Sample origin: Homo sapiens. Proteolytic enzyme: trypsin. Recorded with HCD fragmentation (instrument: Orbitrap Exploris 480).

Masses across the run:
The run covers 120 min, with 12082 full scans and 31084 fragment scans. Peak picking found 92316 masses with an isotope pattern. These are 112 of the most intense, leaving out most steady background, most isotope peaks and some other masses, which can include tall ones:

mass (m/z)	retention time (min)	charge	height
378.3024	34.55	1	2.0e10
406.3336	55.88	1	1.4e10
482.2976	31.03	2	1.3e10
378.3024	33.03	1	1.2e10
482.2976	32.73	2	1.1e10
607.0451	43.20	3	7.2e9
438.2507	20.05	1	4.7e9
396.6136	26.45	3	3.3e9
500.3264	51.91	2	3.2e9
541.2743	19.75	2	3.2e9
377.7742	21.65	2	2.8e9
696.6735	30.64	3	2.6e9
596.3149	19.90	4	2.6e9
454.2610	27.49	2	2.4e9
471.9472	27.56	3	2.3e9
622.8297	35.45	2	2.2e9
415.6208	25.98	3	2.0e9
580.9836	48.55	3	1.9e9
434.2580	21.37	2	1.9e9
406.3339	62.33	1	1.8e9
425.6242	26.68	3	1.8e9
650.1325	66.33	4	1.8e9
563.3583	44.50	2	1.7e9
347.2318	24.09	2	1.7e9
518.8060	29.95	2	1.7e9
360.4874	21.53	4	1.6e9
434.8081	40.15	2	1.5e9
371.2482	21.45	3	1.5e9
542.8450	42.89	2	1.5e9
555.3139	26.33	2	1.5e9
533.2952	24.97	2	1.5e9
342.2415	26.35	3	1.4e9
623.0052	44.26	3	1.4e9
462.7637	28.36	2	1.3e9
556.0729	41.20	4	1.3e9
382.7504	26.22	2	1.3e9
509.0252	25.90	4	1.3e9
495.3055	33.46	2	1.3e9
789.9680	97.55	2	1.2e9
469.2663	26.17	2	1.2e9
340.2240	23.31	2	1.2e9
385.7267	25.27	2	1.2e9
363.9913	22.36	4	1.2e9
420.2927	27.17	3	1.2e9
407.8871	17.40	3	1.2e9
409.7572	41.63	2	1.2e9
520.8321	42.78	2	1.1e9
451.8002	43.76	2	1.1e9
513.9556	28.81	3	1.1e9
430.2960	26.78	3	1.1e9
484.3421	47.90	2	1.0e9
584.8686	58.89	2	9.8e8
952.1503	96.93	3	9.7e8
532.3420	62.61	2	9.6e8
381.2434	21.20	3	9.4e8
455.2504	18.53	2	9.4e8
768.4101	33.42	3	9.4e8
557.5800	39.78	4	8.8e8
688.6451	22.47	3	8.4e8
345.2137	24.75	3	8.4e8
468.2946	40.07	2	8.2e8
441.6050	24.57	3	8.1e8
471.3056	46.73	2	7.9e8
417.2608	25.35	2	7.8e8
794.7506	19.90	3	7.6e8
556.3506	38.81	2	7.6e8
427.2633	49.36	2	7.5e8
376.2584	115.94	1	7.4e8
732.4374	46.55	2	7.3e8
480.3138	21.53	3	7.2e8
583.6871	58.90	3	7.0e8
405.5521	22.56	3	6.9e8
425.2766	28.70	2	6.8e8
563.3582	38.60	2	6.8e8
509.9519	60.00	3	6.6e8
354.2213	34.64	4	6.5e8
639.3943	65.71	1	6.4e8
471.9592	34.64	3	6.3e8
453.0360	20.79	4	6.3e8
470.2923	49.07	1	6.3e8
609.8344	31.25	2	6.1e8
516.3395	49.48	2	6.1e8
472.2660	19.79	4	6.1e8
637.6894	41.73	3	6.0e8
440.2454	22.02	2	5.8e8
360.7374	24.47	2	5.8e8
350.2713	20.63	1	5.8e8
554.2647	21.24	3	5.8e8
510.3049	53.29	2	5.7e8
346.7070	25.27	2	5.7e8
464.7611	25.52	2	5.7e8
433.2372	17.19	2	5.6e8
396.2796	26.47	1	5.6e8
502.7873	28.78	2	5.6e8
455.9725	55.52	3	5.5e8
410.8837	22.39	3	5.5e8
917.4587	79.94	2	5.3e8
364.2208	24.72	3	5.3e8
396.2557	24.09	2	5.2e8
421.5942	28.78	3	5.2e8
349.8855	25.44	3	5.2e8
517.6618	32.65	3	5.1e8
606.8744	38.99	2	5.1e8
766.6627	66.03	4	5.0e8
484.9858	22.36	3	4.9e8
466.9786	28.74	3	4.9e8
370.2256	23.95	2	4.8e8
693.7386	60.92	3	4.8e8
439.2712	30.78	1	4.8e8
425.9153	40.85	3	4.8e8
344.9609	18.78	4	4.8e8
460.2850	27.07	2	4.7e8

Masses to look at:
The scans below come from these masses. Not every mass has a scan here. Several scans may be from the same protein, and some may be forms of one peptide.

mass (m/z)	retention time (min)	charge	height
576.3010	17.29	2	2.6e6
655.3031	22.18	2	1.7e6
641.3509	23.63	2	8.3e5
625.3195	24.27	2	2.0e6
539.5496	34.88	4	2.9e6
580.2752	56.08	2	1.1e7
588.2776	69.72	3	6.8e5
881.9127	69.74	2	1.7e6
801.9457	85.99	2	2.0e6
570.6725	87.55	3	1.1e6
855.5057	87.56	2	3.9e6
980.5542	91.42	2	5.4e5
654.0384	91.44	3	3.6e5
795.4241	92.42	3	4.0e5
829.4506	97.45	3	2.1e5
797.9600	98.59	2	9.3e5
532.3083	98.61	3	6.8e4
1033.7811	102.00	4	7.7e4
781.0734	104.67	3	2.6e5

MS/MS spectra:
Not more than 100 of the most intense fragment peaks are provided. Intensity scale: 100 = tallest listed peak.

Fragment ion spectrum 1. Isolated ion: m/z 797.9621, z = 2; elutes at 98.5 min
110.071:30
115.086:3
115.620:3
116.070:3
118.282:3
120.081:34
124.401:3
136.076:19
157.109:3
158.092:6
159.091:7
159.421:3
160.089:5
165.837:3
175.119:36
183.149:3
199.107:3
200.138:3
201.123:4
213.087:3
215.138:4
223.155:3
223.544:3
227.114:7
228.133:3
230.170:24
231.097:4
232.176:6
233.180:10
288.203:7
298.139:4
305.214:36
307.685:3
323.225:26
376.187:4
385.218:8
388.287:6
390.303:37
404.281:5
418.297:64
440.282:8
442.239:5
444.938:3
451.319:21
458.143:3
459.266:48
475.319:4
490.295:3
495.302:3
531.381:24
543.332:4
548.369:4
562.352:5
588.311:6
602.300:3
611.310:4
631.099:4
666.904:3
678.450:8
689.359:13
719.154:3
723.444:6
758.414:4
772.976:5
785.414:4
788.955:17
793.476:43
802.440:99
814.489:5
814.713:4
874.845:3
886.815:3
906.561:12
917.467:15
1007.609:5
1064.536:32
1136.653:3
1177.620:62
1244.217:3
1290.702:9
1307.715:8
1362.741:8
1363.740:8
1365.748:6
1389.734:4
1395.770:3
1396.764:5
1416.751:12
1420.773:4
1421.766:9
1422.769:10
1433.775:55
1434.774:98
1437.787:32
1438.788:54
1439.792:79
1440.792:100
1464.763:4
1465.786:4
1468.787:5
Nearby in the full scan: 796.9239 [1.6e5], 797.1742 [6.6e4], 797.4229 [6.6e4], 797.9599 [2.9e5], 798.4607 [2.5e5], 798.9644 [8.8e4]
What each peak is:
175.119 y1 +R
288.203 y2 +L
459.266 y4 +GN
588.311 y5 +E
689.359 y6 +T
802.440 y7 +I
917.467 y8 +D
1064.536 y9 +F
1177.620 y10 +I
418.297 b1 +(+304.21)-I
531.381 b2 +I
678.450 b3 +F
793.476 b4 +D
906.561 b5 +I
1007.609 b6 +T
1136.653 b7 +E
1307.715 b9 +GN
157.109 y1-H2O
158.092 y1-NH3
385.218 y3-NH3
442.239 y4-NH3
785.414 y7-NH3
390.303 a1
788.955 parent-H2O²⁺
200.138 internal NL-CO
213.087 internal TE-H2O
215.138 internal IT
228.133 internal NL
231.097 internal TE
376.187 internal IFD
120.081 F immonium
305.214 cleaved tag
Peptide candidates: {"(+304.21)-IIFDITEGNLR": "99%"}
Protein: Fibulin-1 (FBLN1, P23142)

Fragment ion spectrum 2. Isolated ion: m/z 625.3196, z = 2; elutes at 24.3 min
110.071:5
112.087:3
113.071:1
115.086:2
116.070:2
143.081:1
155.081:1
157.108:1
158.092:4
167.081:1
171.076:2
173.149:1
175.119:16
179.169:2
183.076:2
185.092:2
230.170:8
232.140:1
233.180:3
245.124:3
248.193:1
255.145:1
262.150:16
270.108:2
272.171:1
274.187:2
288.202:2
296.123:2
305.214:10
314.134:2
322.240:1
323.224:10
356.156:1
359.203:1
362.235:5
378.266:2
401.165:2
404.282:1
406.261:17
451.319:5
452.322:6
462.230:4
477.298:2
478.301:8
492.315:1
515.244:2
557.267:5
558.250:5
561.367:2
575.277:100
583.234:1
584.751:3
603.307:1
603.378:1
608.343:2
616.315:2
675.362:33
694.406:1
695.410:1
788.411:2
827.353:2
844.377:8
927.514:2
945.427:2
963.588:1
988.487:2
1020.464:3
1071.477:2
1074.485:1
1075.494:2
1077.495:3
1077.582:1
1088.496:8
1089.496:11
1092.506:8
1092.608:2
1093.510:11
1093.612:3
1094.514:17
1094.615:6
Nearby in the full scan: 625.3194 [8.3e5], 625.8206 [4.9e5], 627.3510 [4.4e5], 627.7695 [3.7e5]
What each peak is:
175.119 y1 +R
262.150 y2 +S
575.277 y5 +PSE
844.377 y8 +PGD
406.261 b1 +(+304.21)-T
675.362 b4 +PGD
988.487 b7 +PSE
157.108 y1-H2O
158.092 y1-NH3
245.124 y2-NH3
557.267 y5-H2O
558.250 y5-NH3
827.353 y8-NH3
378.266 a1
616.315 parent-H2O²⁺
155.081 internal PG
167.081 internal PS-H2O
185.092 internal PS
270.108 internal PGD
296.123 internal PSE-H2O
314.134 internal PSE
401.165 internal PSES
583.234 internal PGDPSE
112.087 R-NH3 immonium
305.214 cleaved tag
Peptide candidates: {"(+304.21)-TPGDPSESR": "85%", "something unlisted": "15%"}
Protein: Ribonucleases P/MRP protein subunit POP1 (POP1, Q99575)

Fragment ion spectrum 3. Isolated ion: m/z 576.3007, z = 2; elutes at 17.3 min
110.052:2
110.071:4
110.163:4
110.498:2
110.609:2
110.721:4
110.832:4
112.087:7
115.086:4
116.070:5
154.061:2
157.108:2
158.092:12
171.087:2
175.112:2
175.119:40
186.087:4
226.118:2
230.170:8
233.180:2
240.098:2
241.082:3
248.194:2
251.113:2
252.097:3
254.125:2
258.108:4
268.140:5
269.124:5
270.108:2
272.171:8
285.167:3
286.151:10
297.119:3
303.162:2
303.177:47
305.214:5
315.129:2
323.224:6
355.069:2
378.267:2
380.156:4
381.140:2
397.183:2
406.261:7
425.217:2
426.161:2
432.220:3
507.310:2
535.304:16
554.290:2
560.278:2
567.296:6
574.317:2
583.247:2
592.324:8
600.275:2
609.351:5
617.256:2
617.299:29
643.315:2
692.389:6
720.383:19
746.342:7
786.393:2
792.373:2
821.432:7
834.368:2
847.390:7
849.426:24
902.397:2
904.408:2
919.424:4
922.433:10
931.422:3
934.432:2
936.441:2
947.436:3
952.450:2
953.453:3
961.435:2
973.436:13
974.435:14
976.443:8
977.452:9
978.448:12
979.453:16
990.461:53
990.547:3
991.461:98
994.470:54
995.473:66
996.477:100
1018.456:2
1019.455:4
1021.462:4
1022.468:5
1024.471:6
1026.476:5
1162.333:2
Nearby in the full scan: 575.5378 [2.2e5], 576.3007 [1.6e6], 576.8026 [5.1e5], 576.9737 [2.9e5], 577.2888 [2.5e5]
What each peak is:
175.119 y1 +R
303.177 y2 +Q
432.220 y3 +E
560.278 y4 +Q
617.299 y5 +G
746.342 y6 +E
406.261 b1 +(+304.21)-T
535.304 b2 +E
592.324 b3 +G
720.383 b4 +Q
849.426 b5 +E
157.108 y1-H2O
158.092 y1-NH3
285.167 y2-H2O
286.151 y2-NH3
600.275 y5-NH3
574.317 b3-H2O
378.267 a1
507.310 a2
692.389 a4
821.432 a5
567.296 parent-H2O²⁺
297.119 internal EGQ-H2O
315.129 internal EGQ
112.087 R-NH3 immonium
305.214 cleaved tag
Peptide candidates: {"(+304.21)-TEGQEQR": "99%"}
Protein: P2X purinoceptor 7 (P2RX7, Q99572)

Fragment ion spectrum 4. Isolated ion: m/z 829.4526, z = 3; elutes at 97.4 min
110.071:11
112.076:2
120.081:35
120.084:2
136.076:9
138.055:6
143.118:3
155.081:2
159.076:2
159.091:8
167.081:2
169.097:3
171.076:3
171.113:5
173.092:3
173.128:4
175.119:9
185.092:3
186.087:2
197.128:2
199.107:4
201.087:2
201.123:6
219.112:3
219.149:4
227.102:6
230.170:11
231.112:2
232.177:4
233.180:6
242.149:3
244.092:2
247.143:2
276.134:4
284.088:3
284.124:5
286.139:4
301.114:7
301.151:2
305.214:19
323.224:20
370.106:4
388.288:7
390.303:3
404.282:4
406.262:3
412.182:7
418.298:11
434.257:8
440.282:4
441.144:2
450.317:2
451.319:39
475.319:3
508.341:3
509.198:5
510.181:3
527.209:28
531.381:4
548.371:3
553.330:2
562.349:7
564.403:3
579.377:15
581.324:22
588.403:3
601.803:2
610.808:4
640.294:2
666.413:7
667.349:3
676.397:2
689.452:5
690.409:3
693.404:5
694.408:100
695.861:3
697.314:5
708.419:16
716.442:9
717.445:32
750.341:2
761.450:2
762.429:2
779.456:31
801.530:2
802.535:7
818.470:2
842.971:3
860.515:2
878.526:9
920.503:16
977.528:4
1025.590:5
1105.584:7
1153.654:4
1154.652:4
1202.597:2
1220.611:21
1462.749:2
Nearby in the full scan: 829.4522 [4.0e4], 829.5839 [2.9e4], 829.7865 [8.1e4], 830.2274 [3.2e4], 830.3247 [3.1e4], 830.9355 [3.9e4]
What each peak is:
451.319 y1 +K(+304.21)
579.377 y2 +Q
708.419 y3 +E
779.456 y4 +A
878.526 y5 +V
1025.590 y6 +F
1153.654 y8 +GA
434.257 b1 +(+304.21)-E
581.324 b2 +F
694.408 b3 +L
920.503 b5 +PE
977.528 b6 +G
1105.584 b7 +Q
1220.611 b8 +D
562.349 y2-NH3
690.409 y3-H2O
761.450 y4-H2O
762.429 y4-NH3
860.515 y5-H2O
676.397 b3-H2O
1202.597 b8-H2O
406.262 a1
553.330 a2
666.413 a3
143.118 internal IG-CO
171.113 internal IG
173.092 internal AE-CO
186.087 internal GQ
199.107 internal PE-CO
201.087 internal AE
219.112 internal AF
219.149 internal FV-CO
227.102 internal PE
242.149 internal IGA
244.092 internal QD
247.143 internal FV
276.134 internal GAF
284.124 internal PEG
286.139 internal DIG
301.114 internal GQD
412.182 internal PEGQ
527.209 internal PEGQD
640.294 internal PEGQDI
120.081 F immonium
305.214 cleaved tag
1154.652 y8+i
Peptide candidates: {"(+304.21)-EFLPEGQDIGAFVAEQK(+304.21)": "99%"}
Protein: Eukaryotic translation initiation factor 4 gamma 1 (EIF4G1, Q04637)

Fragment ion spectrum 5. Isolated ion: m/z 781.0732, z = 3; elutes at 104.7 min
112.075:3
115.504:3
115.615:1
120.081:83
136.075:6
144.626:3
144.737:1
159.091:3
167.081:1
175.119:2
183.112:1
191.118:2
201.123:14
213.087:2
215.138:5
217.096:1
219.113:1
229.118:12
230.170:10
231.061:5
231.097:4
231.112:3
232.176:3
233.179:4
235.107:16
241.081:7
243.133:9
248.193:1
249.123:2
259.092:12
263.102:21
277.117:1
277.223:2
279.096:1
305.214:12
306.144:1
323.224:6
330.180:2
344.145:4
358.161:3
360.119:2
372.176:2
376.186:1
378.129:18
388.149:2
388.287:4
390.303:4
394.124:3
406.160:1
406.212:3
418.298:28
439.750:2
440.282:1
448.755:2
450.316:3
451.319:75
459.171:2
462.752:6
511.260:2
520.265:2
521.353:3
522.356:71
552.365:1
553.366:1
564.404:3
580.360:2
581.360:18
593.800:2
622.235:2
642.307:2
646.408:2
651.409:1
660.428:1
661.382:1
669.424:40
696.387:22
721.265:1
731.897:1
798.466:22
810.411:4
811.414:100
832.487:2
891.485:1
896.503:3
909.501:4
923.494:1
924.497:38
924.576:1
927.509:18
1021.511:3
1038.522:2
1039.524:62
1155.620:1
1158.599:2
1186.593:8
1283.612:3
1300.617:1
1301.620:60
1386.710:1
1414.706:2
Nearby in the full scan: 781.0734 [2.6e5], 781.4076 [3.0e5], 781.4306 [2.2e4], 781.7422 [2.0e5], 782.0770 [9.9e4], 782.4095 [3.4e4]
What each peak is:
451.319 y1 +K(+304.21)
522.356 y2 +A
669.424 y3 +F
798.466 y4 +E
927.509 y5 +E
1155.620 y7 +DI
418.298 b1 +(+304.21)-L
581.360 b2 +Y
696.387 b3 +D
811.414 b4 +D
924.497 b5 +I
1039.524 b6 +D
1186.593 b7 +F
1301.620 b8 +D
1414.706 b9 +I
651.409 y3-H2O
909.501 y5-H2O
1021.511 b6-H2O
1283.612 b8-H2O
390.303 a1
553.366 a2
896.503 a5
1158.599 a7
1386.710 a9
191.118 internal FA-CO
201.123 internal DI-CO
215.138 internal IE-CO
219.113 internal FA
229.118 internal DI
231.061 internal DD
231.097 internal EE-CO
235.107 internal DF-CO
241.081 internal EE-H2O
243.133 internal IE
249.123 internal EF-CO
259.092 internal EE
263.102 internal DF
277.117 internal EF
279.096 internal YD
344.145 internal DDI
358.161 internal DIE
372.176 internal IEE
376.186 internal IDF
378.129 internal DFD
388.149 internal EEF-H2O
394.124 internal YDD
406.160 internal EEF
459.171 internal DDID
120.081 F immonium
136.075 Y immonium
305.214 cleaved tag
Peptide candidates: {"(+304.21)-LYDDIDFDIEEFAK(+304.21)": "99%"}
Protein: Cytosolic non-specific dipeptidase (CNDP2, Q96KP4)

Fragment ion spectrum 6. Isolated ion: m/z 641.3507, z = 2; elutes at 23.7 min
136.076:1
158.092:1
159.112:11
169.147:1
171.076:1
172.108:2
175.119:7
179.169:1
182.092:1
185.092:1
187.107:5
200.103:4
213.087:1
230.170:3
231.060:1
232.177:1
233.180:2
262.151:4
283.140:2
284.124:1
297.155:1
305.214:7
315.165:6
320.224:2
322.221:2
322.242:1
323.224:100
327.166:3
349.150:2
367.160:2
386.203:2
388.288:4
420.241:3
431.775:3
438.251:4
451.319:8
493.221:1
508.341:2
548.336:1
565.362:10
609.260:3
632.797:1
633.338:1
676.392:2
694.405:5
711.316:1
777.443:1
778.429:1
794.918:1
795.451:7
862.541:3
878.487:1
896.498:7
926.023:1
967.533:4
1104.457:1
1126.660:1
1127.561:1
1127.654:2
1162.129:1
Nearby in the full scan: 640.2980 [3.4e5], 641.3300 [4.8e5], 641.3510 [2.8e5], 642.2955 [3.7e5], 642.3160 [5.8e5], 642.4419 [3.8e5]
What each peak is:
451.319 y1 +K(+304.21)
565.362 y2 +N
694.405 y3 +E
795.451 y4 +T
896.498 y5 +T
967.533 y6 +A
187.107 b2 +SV
315.165 b3 +Q
386.203 b4 +A
548.336 y2-NH3
676.392 y3-H2O
777.443 y4-H2O
778.429 y4-NH3
878.487 y5-H2O
297.155 b3-H2O
159.112 a2
305.214 cleaved tag
Peptide candidates: {"SVQATTENK(+304.21)": "99%"}
Protein: Delta(3,5)-Delta(2,4)-dienoyl-CoA isomerase, mitochondrial (ECH1, Q13011)

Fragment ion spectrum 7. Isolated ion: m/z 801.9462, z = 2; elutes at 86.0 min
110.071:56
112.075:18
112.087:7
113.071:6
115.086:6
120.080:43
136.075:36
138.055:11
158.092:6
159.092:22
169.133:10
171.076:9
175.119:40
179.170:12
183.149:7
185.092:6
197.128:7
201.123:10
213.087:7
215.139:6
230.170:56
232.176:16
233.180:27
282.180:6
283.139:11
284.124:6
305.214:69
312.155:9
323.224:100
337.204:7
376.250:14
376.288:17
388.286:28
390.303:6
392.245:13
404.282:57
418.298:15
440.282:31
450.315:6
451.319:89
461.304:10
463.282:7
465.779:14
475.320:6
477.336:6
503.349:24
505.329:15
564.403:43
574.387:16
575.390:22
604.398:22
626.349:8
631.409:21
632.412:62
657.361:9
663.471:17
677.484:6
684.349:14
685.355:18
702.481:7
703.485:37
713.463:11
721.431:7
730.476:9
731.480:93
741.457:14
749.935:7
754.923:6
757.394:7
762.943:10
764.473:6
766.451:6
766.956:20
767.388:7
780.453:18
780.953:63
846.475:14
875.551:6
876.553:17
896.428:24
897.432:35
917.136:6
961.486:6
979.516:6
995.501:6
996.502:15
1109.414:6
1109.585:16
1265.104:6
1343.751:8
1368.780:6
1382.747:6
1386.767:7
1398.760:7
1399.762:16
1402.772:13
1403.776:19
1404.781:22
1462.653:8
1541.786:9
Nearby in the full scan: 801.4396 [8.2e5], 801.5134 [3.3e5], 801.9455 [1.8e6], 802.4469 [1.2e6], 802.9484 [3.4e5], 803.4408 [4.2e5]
What each peak is: no ion series assigned
Peptide candidates: unidentified

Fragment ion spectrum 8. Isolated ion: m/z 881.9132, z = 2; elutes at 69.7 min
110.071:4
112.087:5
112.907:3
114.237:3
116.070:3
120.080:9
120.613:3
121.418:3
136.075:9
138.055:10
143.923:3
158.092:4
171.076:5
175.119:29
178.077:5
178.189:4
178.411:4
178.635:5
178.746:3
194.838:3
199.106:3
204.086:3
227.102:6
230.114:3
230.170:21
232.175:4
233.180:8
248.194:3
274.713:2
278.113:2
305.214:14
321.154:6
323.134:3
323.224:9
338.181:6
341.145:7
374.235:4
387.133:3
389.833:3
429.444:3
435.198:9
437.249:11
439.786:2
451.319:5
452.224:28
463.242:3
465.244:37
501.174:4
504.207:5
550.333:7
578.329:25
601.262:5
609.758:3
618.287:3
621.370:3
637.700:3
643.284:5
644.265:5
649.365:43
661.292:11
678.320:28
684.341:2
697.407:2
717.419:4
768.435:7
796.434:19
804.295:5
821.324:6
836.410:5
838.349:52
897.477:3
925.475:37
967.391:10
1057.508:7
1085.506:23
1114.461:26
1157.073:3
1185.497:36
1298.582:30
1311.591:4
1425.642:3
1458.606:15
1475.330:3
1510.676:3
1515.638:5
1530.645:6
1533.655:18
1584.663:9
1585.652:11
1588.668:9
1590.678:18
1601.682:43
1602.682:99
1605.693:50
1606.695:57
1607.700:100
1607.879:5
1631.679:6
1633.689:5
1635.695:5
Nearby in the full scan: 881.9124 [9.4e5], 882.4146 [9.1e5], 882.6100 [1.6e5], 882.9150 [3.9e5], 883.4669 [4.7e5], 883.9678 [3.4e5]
What each peak is:
175.119 y1 +R
338.181 y2 +Y
452.224 y3 +N
678.320 y5 +PE
838.349 y6 +C(+57.02)
967.391 y7 +E
1114.461 y8 +F
1185.497 y9 +A
1298.582 y10 +L
465.244 b1 +(+304.21)-C(+57.02)
578.329 b2 +L
649.365 b3 +A
796.434 b4 +F
925.475 b5 +E
1085.506 b6 +C(+57.02)
1311.591 b8 +PE
1425.642 b9 +N
158.092 y1-NH3
321.154 y2-NH3
435.198 y3-NH3
661.292 y5-NH3
821.324 y6-NH3
437.249 a1
550.333 a2
621.370 a3
768.435 a4
897.477 a5
1057.508 a6
199.106 internal PE-CO
227.102 internal PE
278.113 internal NY
323.134 internal PEN-H2O
341.145 internal PEN
387.133 internal EC(+57.02)P
501.174 internal C(+57.02)PEN
504.207 internal PENY
112.087 R-NH3 immonium
120.080 F immonium
136.075 Y immonium
305.214 cleaved tag
Peptide candidates: {"(+304.21)-C(+57.02)LAFEC(+57.02)PENYR": "99%"}
Protein: Fibulin-1 (FBLN1, P23142)

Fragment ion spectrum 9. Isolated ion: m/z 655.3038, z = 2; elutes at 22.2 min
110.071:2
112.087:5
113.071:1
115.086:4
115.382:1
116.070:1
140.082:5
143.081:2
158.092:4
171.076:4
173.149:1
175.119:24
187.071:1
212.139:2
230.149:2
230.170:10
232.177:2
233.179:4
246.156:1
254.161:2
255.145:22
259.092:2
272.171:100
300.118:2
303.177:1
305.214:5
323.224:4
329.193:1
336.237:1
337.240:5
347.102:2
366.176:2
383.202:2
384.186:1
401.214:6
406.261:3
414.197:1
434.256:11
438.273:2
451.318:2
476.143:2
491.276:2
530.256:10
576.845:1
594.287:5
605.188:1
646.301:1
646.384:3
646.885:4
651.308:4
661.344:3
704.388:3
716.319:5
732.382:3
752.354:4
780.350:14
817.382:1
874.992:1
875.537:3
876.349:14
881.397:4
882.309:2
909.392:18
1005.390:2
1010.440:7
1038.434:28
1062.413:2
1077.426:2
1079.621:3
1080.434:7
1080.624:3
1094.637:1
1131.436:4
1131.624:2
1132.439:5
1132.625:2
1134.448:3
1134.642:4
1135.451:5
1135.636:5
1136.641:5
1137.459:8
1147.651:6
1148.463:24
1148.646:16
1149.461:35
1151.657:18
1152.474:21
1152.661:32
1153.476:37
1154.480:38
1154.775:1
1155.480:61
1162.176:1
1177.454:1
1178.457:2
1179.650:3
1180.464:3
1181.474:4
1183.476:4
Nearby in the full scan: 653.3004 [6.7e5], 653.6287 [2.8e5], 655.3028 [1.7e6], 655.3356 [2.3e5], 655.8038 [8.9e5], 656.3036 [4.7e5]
What each peak is:
175.119 y1 +R
272.171 y2 +P
401.214 y3 +E
530.256 y4 +E
716.319 y6 +GE
876.349 y7 +C(+57.02)
434.256 b1 +(+304.21)-E
594.287 b2 +C(+57.02)
651.308 b3 +G
780.350 b4 +E
909.392 b5 +E
1038.434 b6 +E
158.092 y1-NH3
254.161 y2-H2O
255.145 y2-NH3
383.202 y3-H2O
384.186 y3-NH3
406.261 a1
752.354 a4
881.397 a5
1010.440 a6
646.301 parent-H2O²⁺
347.102 internal C(+57.02)GE
476.143 internal C(+57.02)GEE
112.087 R-NH3 immonium
305.214 cleaved tag
Peptide candidates: {"(+304.21)-EC(+57.02)GEEEPR": "99%"}
Protein: Sarcospan (SSPN, Q14714)

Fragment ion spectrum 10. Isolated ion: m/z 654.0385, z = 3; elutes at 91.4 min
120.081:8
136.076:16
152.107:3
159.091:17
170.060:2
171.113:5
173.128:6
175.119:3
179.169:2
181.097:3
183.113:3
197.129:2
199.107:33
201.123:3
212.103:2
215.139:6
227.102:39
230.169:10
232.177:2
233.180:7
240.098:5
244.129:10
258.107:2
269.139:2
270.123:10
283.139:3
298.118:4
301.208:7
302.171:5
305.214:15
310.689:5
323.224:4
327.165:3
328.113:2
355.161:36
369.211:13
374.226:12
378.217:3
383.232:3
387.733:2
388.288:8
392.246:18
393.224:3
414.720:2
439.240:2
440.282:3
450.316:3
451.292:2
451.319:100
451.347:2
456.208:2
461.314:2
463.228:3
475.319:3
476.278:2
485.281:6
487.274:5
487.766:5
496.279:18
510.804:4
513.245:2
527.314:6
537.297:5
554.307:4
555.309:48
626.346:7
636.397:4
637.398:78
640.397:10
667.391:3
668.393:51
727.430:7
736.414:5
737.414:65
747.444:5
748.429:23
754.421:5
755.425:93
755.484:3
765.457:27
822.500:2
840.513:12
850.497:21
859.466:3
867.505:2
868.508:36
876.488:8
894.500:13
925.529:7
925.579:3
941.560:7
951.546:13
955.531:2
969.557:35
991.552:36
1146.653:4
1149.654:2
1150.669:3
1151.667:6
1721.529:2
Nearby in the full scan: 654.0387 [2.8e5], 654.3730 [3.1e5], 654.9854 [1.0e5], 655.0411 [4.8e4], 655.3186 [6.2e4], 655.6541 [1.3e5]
What each peak is:
451.319 y1 +K(+304.21)
637.398 y2 +W
765.457 y3 +Q
383.232 y3²⁺
894.500 y4 +E
991.552 y5 +P
496.279 y5²⁺
392.246 b1 +(+304.21)-S
555.309 b2 +Y
668.393 b3 +L
755.425 b4 +S
868.508 b5 +L
969.557 b6 +T
310.689 y2-NH3²⁺
747.444 y3-H2O
748.429 y3-NH3
876.488 y4-H2O
439.240 y4-NH3²⁺
487.274 y5-H2O²⁺
487.766 y5-NH3²⁺
537.297 b2-H2O
737.414 b4-H2O
850.497 b5-H2O
951.546 b6-H2O
527.314 a2
640.397 a3
727.430 a4
840.513 a5
941.560 a6
171.113 internal TP-CO
173.128 internal LS-CO
181.097 internal TP-H2O
183.113 internal LS-H2O
197.129 internal LT-H2O
199.107 internal TP
201.123 internal LS
215.139 internal LT
227.102 internal PE
240.098 internal EQ-H2O
258.107 internal EQ
302.171 internal SLT
355.161 internal PEQ
456.208 internal TPEQ
136.076 Y immonium
159.091 W immonium
305.214 cleaved tag
Peptide candidates: {"(+304.21)-SYLSLTPEQWK(+304.21)": "99%"}
Protein: Immunoglobulin lambda constant 2 (IGLC2, P0DOY2) (or a close relative)

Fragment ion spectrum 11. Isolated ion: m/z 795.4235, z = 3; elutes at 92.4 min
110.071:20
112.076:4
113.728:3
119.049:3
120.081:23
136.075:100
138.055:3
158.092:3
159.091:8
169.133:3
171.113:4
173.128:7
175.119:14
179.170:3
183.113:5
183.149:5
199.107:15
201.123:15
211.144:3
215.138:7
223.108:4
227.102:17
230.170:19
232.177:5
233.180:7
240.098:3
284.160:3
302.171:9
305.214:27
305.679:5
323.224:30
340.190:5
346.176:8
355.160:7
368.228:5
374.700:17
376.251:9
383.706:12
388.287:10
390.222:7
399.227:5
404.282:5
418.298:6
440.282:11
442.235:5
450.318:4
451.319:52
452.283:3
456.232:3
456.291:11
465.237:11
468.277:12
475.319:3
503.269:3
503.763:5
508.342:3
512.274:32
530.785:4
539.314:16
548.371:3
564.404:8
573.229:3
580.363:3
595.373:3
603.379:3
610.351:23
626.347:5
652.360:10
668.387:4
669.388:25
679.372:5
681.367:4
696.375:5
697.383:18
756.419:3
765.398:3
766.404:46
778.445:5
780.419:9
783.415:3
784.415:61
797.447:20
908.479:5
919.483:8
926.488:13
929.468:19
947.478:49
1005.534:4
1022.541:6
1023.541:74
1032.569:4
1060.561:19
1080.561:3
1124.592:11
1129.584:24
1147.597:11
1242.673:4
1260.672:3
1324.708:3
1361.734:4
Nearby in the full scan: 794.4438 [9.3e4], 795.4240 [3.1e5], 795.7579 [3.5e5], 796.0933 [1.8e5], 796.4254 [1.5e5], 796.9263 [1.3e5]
What each peak is:
451.319 y1 +K(+304.21)
669.388 y2 +W(+31.99)
797.447 y3 +Q
399.227 y3²⁺
926.488 y4 +E
1023.541 y5 +P
512.274 y5²⁺
1124.592 y6 +T
1324.708 y8 +SL
468.277 b1 +(+304.21)-Y
539.314 b2 +A
610.351 b3 +A
697.383 b4 +S
784.415 b5 +S
947.478 b6 +Y
1060.561 b7 +L
1147.597 b8 +S
1260.672 b9 +L
1361.734 b10 +T
652.360 y2-NH3
780.419 y3-NH3
908.479 y4-H2O
1005.534 y5-H2O
503.269 y5-H2O²⁺
503.763 y5-NH3²⁺
679.372 b4-H2O
766.404 b5-H2O
929.468 b6-H2O
1129.584 b8-H2O
1242.673 b9-H2O
440.282 a1
756.419 a5
919.483 a6
1032.569 a7
171.113 internal TP-CO
173.128 internal LS-CO
183.113 internal LS-H2O
199.107 internal TP
201.123 internal LS
215.138 internal LT
227.102 internal PE
284.160 internal SLT-H2O
302.171 internal SLT
355.160 internal PEQ
573.229 internal PEQW(+31.99)
136.075 Y immonium
159.091 W immonium
305.214 cleaved tag
Peptide candidates: {"(+304.21)-YAASSYLSLTPEQW(+31.99)K(+304.21)": "90%"}
Protein: Immunoglobulin lambda constant 2 (IGLC2, P0DOY2) (or a close relative)

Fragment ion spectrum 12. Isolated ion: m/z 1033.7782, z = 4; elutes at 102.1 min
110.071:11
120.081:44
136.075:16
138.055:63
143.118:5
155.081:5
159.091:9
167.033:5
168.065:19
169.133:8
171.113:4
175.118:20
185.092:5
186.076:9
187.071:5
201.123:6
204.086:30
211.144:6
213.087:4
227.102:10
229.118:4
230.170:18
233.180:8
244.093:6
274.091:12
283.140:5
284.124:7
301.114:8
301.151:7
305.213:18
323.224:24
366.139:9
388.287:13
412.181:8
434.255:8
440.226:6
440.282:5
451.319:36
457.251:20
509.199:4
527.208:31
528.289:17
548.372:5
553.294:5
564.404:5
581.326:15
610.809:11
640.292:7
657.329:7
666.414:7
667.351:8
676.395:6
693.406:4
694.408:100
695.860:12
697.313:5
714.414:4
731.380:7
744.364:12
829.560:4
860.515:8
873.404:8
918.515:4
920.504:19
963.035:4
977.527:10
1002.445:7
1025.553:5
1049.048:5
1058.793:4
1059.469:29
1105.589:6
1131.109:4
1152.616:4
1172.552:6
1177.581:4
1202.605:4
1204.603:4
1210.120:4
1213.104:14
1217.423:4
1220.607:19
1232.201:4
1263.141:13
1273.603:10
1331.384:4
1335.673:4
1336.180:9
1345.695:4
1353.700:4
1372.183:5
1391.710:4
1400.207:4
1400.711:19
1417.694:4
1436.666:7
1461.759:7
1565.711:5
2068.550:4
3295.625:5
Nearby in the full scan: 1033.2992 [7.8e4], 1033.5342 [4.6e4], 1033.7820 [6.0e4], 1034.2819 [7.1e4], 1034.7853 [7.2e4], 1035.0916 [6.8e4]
Relative to scan 4, the neutral mass is about 1645.75 Da heavier. Shared peaks include scan 4's b1, b2, b3, b5, b6, b7 and b8.
What each peak is:
175.118 y1 +R
457.251 y4 +PGQ
528.289 y5 +A
657.329 y6 +E
744.364 y7 +S
873.404 y8 +E
1002.445 y9 +E
1059.469 y10 +G
1172.552 y11 +L
1273.603 y12 +T
1436.666 y13 +Y
1565.711 y14 +E
1049.048 y16²⁺ +K(+304.21)V
1177.581 y18²⁺ +EQ
1213.104 y19²⁺ +A
1336.180 y21²⁺ +FV
1400.207 y23²⁺ +GA
434.255 b1 +(+304.21)-E
581.326 b2 +F
694.408 b3 +L
920.504 b5 +PE
977.527 b6 +G
1105.589 b7 +Q
1220.607 b8 +D
1461.759 b11 +IGA
440.226 y4-NH3
1204.603 y19-NH3²⁺
1391.710 y23-NH3²⁺
676.395 b3-H2O
1202.605 b8-H2O
666.414 a3
143.118 internal IG-CO
155.081 internal PG
171.113 internal IG
187.071 internal EG
201.123 internal DI-CO
211.144 internal LP
227.102 internal PE
229.118 internal DI
244.093 internal QD
283.140 internal PGQ
284.124 internal PEG
301.114 internal GQD
412.181 internal PEGQ
527.208 internal PEGQD
640.292 internal PEGQDI
120.081 F immonium
136.075 Y immonium
305.213 cleaved tag
Peptide candidates: {"(+304.21)-EFLPEGQDIGAFVAEQK(+304.21)VEYTLGEESEAPGQR": "99%"}
Protein: Eukaryotic translation initiation factor 4 gamma 1 (EIF4G1, Q04637)

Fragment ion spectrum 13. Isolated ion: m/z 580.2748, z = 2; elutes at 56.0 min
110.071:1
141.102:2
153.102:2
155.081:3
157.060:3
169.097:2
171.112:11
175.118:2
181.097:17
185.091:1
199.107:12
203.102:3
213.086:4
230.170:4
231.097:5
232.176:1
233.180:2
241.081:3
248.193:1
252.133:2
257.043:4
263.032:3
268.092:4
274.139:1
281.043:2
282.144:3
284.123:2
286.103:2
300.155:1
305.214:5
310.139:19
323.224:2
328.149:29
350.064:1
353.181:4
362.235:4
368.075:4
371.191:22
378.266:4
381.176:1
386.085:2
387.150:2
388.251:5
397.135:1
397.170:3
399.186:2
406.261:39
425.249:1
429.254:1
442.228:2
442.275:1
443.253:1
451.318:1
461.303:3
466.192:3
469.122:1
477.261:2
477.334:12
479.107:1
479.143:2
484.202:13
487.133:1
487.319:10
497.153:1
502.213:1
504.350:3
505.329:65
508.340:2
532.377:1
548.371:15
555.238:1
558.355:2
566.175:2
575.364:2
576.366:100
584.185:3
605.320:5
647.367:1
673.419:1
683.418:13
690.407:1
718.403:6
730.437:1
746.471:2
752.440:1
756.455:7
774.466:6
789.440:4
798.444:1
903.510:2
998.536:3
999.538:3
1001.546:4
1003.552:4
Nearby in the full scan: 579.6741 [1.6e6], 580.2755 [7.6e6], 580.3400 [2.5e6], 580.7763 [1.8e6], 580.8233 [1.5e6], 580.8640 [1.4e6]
What each peak is:
257.043 y2 +C(+47.98)S
386.085 y3 +E
487.133 y4 +T
584.185 y5 +P
406.261 b1 +(+304.21)-T
505.329 b2 +V
576.366 b3 +A
673.419 b4 +P
774.466 b5 +T
903.510 b6 +E
368.075 y3-H2O
469.122 y4-H2O
566.175 y5-H2O
487.319 b2-H2O
558.355 b3-H2O
756.455 b5-H2O
378.266 a1
477.334 a2
548.371 a3
746.471 a5
141.102 internal AP-CO
169.097 internal AP
171.112 internal VA
181.097 internal PT-H2O
199.107 internal PT
203.102 internal TE-CO
213.086 internal TE-H2O
231.097 internal TE
263.032 internal EC(+47.98)-H2O
281.043 internal EC(+47.98)
310.139 internal PTE-H2O
328.149 internal PTE
399.186 internal APTE
479.143 internal PTEC(+47.98)
305.214 cleaved tag
Peptide candidates: {"(+304.21)-TVAPTEC(+47.98)S": "90%"}
Protein: Immunoglobulin lambda constant 2 (IGLC2, P0DOY2) (or a close relative)

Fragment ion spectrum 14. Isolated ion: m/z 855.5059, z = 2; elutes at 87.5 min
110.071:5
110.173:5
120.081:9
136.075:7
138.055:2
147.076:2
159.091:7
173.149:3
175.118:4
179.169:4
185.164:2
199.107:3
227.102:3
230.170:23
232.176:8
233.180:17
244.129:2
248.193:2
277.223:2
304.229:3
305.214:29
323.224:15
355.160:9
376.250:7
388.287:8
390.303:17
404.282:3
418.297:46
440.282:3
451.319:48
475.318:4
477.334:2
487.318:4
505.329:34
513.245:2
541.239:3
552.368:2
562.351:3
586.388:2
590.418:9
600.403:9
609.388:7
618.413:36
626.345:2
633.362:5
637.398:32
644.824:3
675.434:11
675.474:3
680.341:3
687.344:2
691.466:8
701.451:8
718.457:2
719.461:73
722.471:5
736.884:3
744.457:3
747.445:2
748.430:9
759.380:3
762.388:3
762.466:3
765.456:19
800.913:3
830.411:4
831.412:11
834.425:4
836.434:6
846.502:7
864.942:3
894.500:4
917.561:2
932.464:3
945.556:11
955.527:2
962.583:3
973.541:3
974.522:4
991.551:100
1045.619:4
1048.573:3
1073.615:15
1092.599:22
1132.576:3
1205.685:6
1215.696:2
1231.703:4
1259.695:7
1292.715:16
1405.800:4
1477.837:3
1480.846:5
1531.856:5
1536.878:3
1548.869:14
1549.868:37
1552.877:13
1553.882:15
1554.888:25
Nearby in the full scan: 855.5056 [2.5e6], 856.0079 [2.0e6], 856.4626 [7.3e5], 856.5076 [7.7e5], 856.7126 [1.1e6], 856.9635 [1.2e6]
Against scan 10, this peptide measures about 250.10 Da lighter. The peaks in common include scan 10's y1, y2, y3, y4 and y5. Shifted by that mass: that scan's b3 to 418.297 (b1 here), b4 to 505.329 (b2 here), b5 to 618.413 (b3 here), b6 to 719.461 (b4 here).
What each peak is:
451.319 y1 +K(+304.21)
637.398 y2 +W
765.456 y3 +Q
894.500 y4 +E
991.551 y5 +P
1092.599 y6 +T
1205.685 y7 +L
1292.715 y8 +S
418.297 b1 +(+304.21)-L
505.329 b2 +S
618.413 b3 +L
719.461 b4 +T
945.556 b6 +PE
1073.615 b7 +Q
1259.695 b8 +W
747.445 y3-H2O
748.430 y3-NH3
973.541 y5-H2O
974.522 y5-NH3
487.318 b2-H2O
600.403 b3-H2O
701.451 b4-H2O
390.303 a1
477.334 a2
590.418 a3
691.466 a4
917.561 a6
1045.619 a7
1231.703 a8
846.502 parent-H2O²⁺
199.107 internal TP
227.102 internal PE
355.160 internal PEQ
541.239 internal PEQW
159.091 W immonium
305.214 cleaved tag
Peptide candidates: {"(+304.21)-LSLTPEQWK(+304.21)": "99%"}
Protein: Immunoglobulin lambda constant 2 (IGLC2, P0DOY2) (or a close relative)

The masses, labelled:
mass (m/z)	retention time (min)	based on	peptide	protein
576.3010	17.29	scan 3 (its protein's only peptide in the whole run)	(+304.21)-TEGQEQR	P2RX7 (rests on one peptide)
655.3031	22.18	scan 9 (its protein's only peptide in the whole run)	(+304.21)-EC(+57.02)GEEEPR	SSPN (rests on one peptide)
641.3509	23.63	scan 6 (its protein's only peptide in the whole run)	SVQATTENK(+304.21)	ECH1 (rests on one peptide)
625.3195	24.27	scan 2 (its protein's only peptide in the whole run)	(+304.21)-TPGDPSESR	POP1 (rests on one peptide)
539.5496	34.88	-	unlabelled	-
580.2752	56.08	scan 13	(+304.21)-TVAPTEC(+47.98)S	IGLC2 (or a close relative)
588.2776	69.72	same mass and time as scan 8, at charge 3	(+304.21)-C(+57.02)LAFEC(+57.02)PENYR	FBLN1
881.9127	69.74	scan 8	(+304.21)-C(+57.02)LAFEC(+57.02)PENYR	FBLN1
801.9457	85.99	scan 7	unlabelled	-
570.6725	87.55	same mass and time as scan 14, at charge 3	(+304.21)-LSLTPEQWK(+304.21)	IGLC2 (or a close relative)
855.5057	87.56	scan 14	(+304.21)-LSLTPEQWK(+304.21)	IGLC2 (or a close relative)
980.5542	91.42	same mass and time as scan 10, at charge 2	(+304.21)-SYLSLTPEQWK(+304.21)	IGLC2 (or a close relative)
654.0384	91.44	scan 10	(+304.21)-SYLSLTPEQWK(+304.21)	IGLC2 (or a close relative)
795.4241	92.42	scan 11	(+304.21)-YAASSYLSLTPEQW(+31.99)K(+304.21)	IGLC2 (or a close relative)
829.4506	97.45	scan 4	(+304.21)-EFLPEGQDIGAFVAEQK(+304.21)	EIF4G1
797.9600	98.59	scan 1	(+304.21)-IIFDITEGNLR	FBLN1
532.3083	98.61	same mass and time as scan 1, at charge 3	(+304.21)-IIFDITEGNLR	FBLN1
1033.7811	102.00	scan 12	(+304.21)-EFLPEGQDIGAFVAEQK(+304.21)VEYTLGEESEAPGQR	EIF4G1
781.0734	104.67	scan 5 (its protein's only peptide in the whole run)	(+304.21)-LYDDIDFDIEEFAK(+304.21)	CNDP2 (rests on one peptide)

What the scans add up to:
- Scans 1 and 8: 2 peptides of Fibulin-1 (FBLN1, P23142). These scans cover residues 551-561 and 632-642 of its 703 residues.
- Scans 4 and 12: 2 peptides of Eukaryotic translation initiation factor 4 gamma 1 (EIF4G1, Q04637). These scans cover residues 1405-1436 of its 1599 residues.
- Scans 10, 11, 13 and 14: 4 peptides of Immunoglobulin lambda constant 2 (IGLC2, P0DOY2). These scans cover residues 66-80 and 99-106 of its 106 residues. Each could also come from a close relative.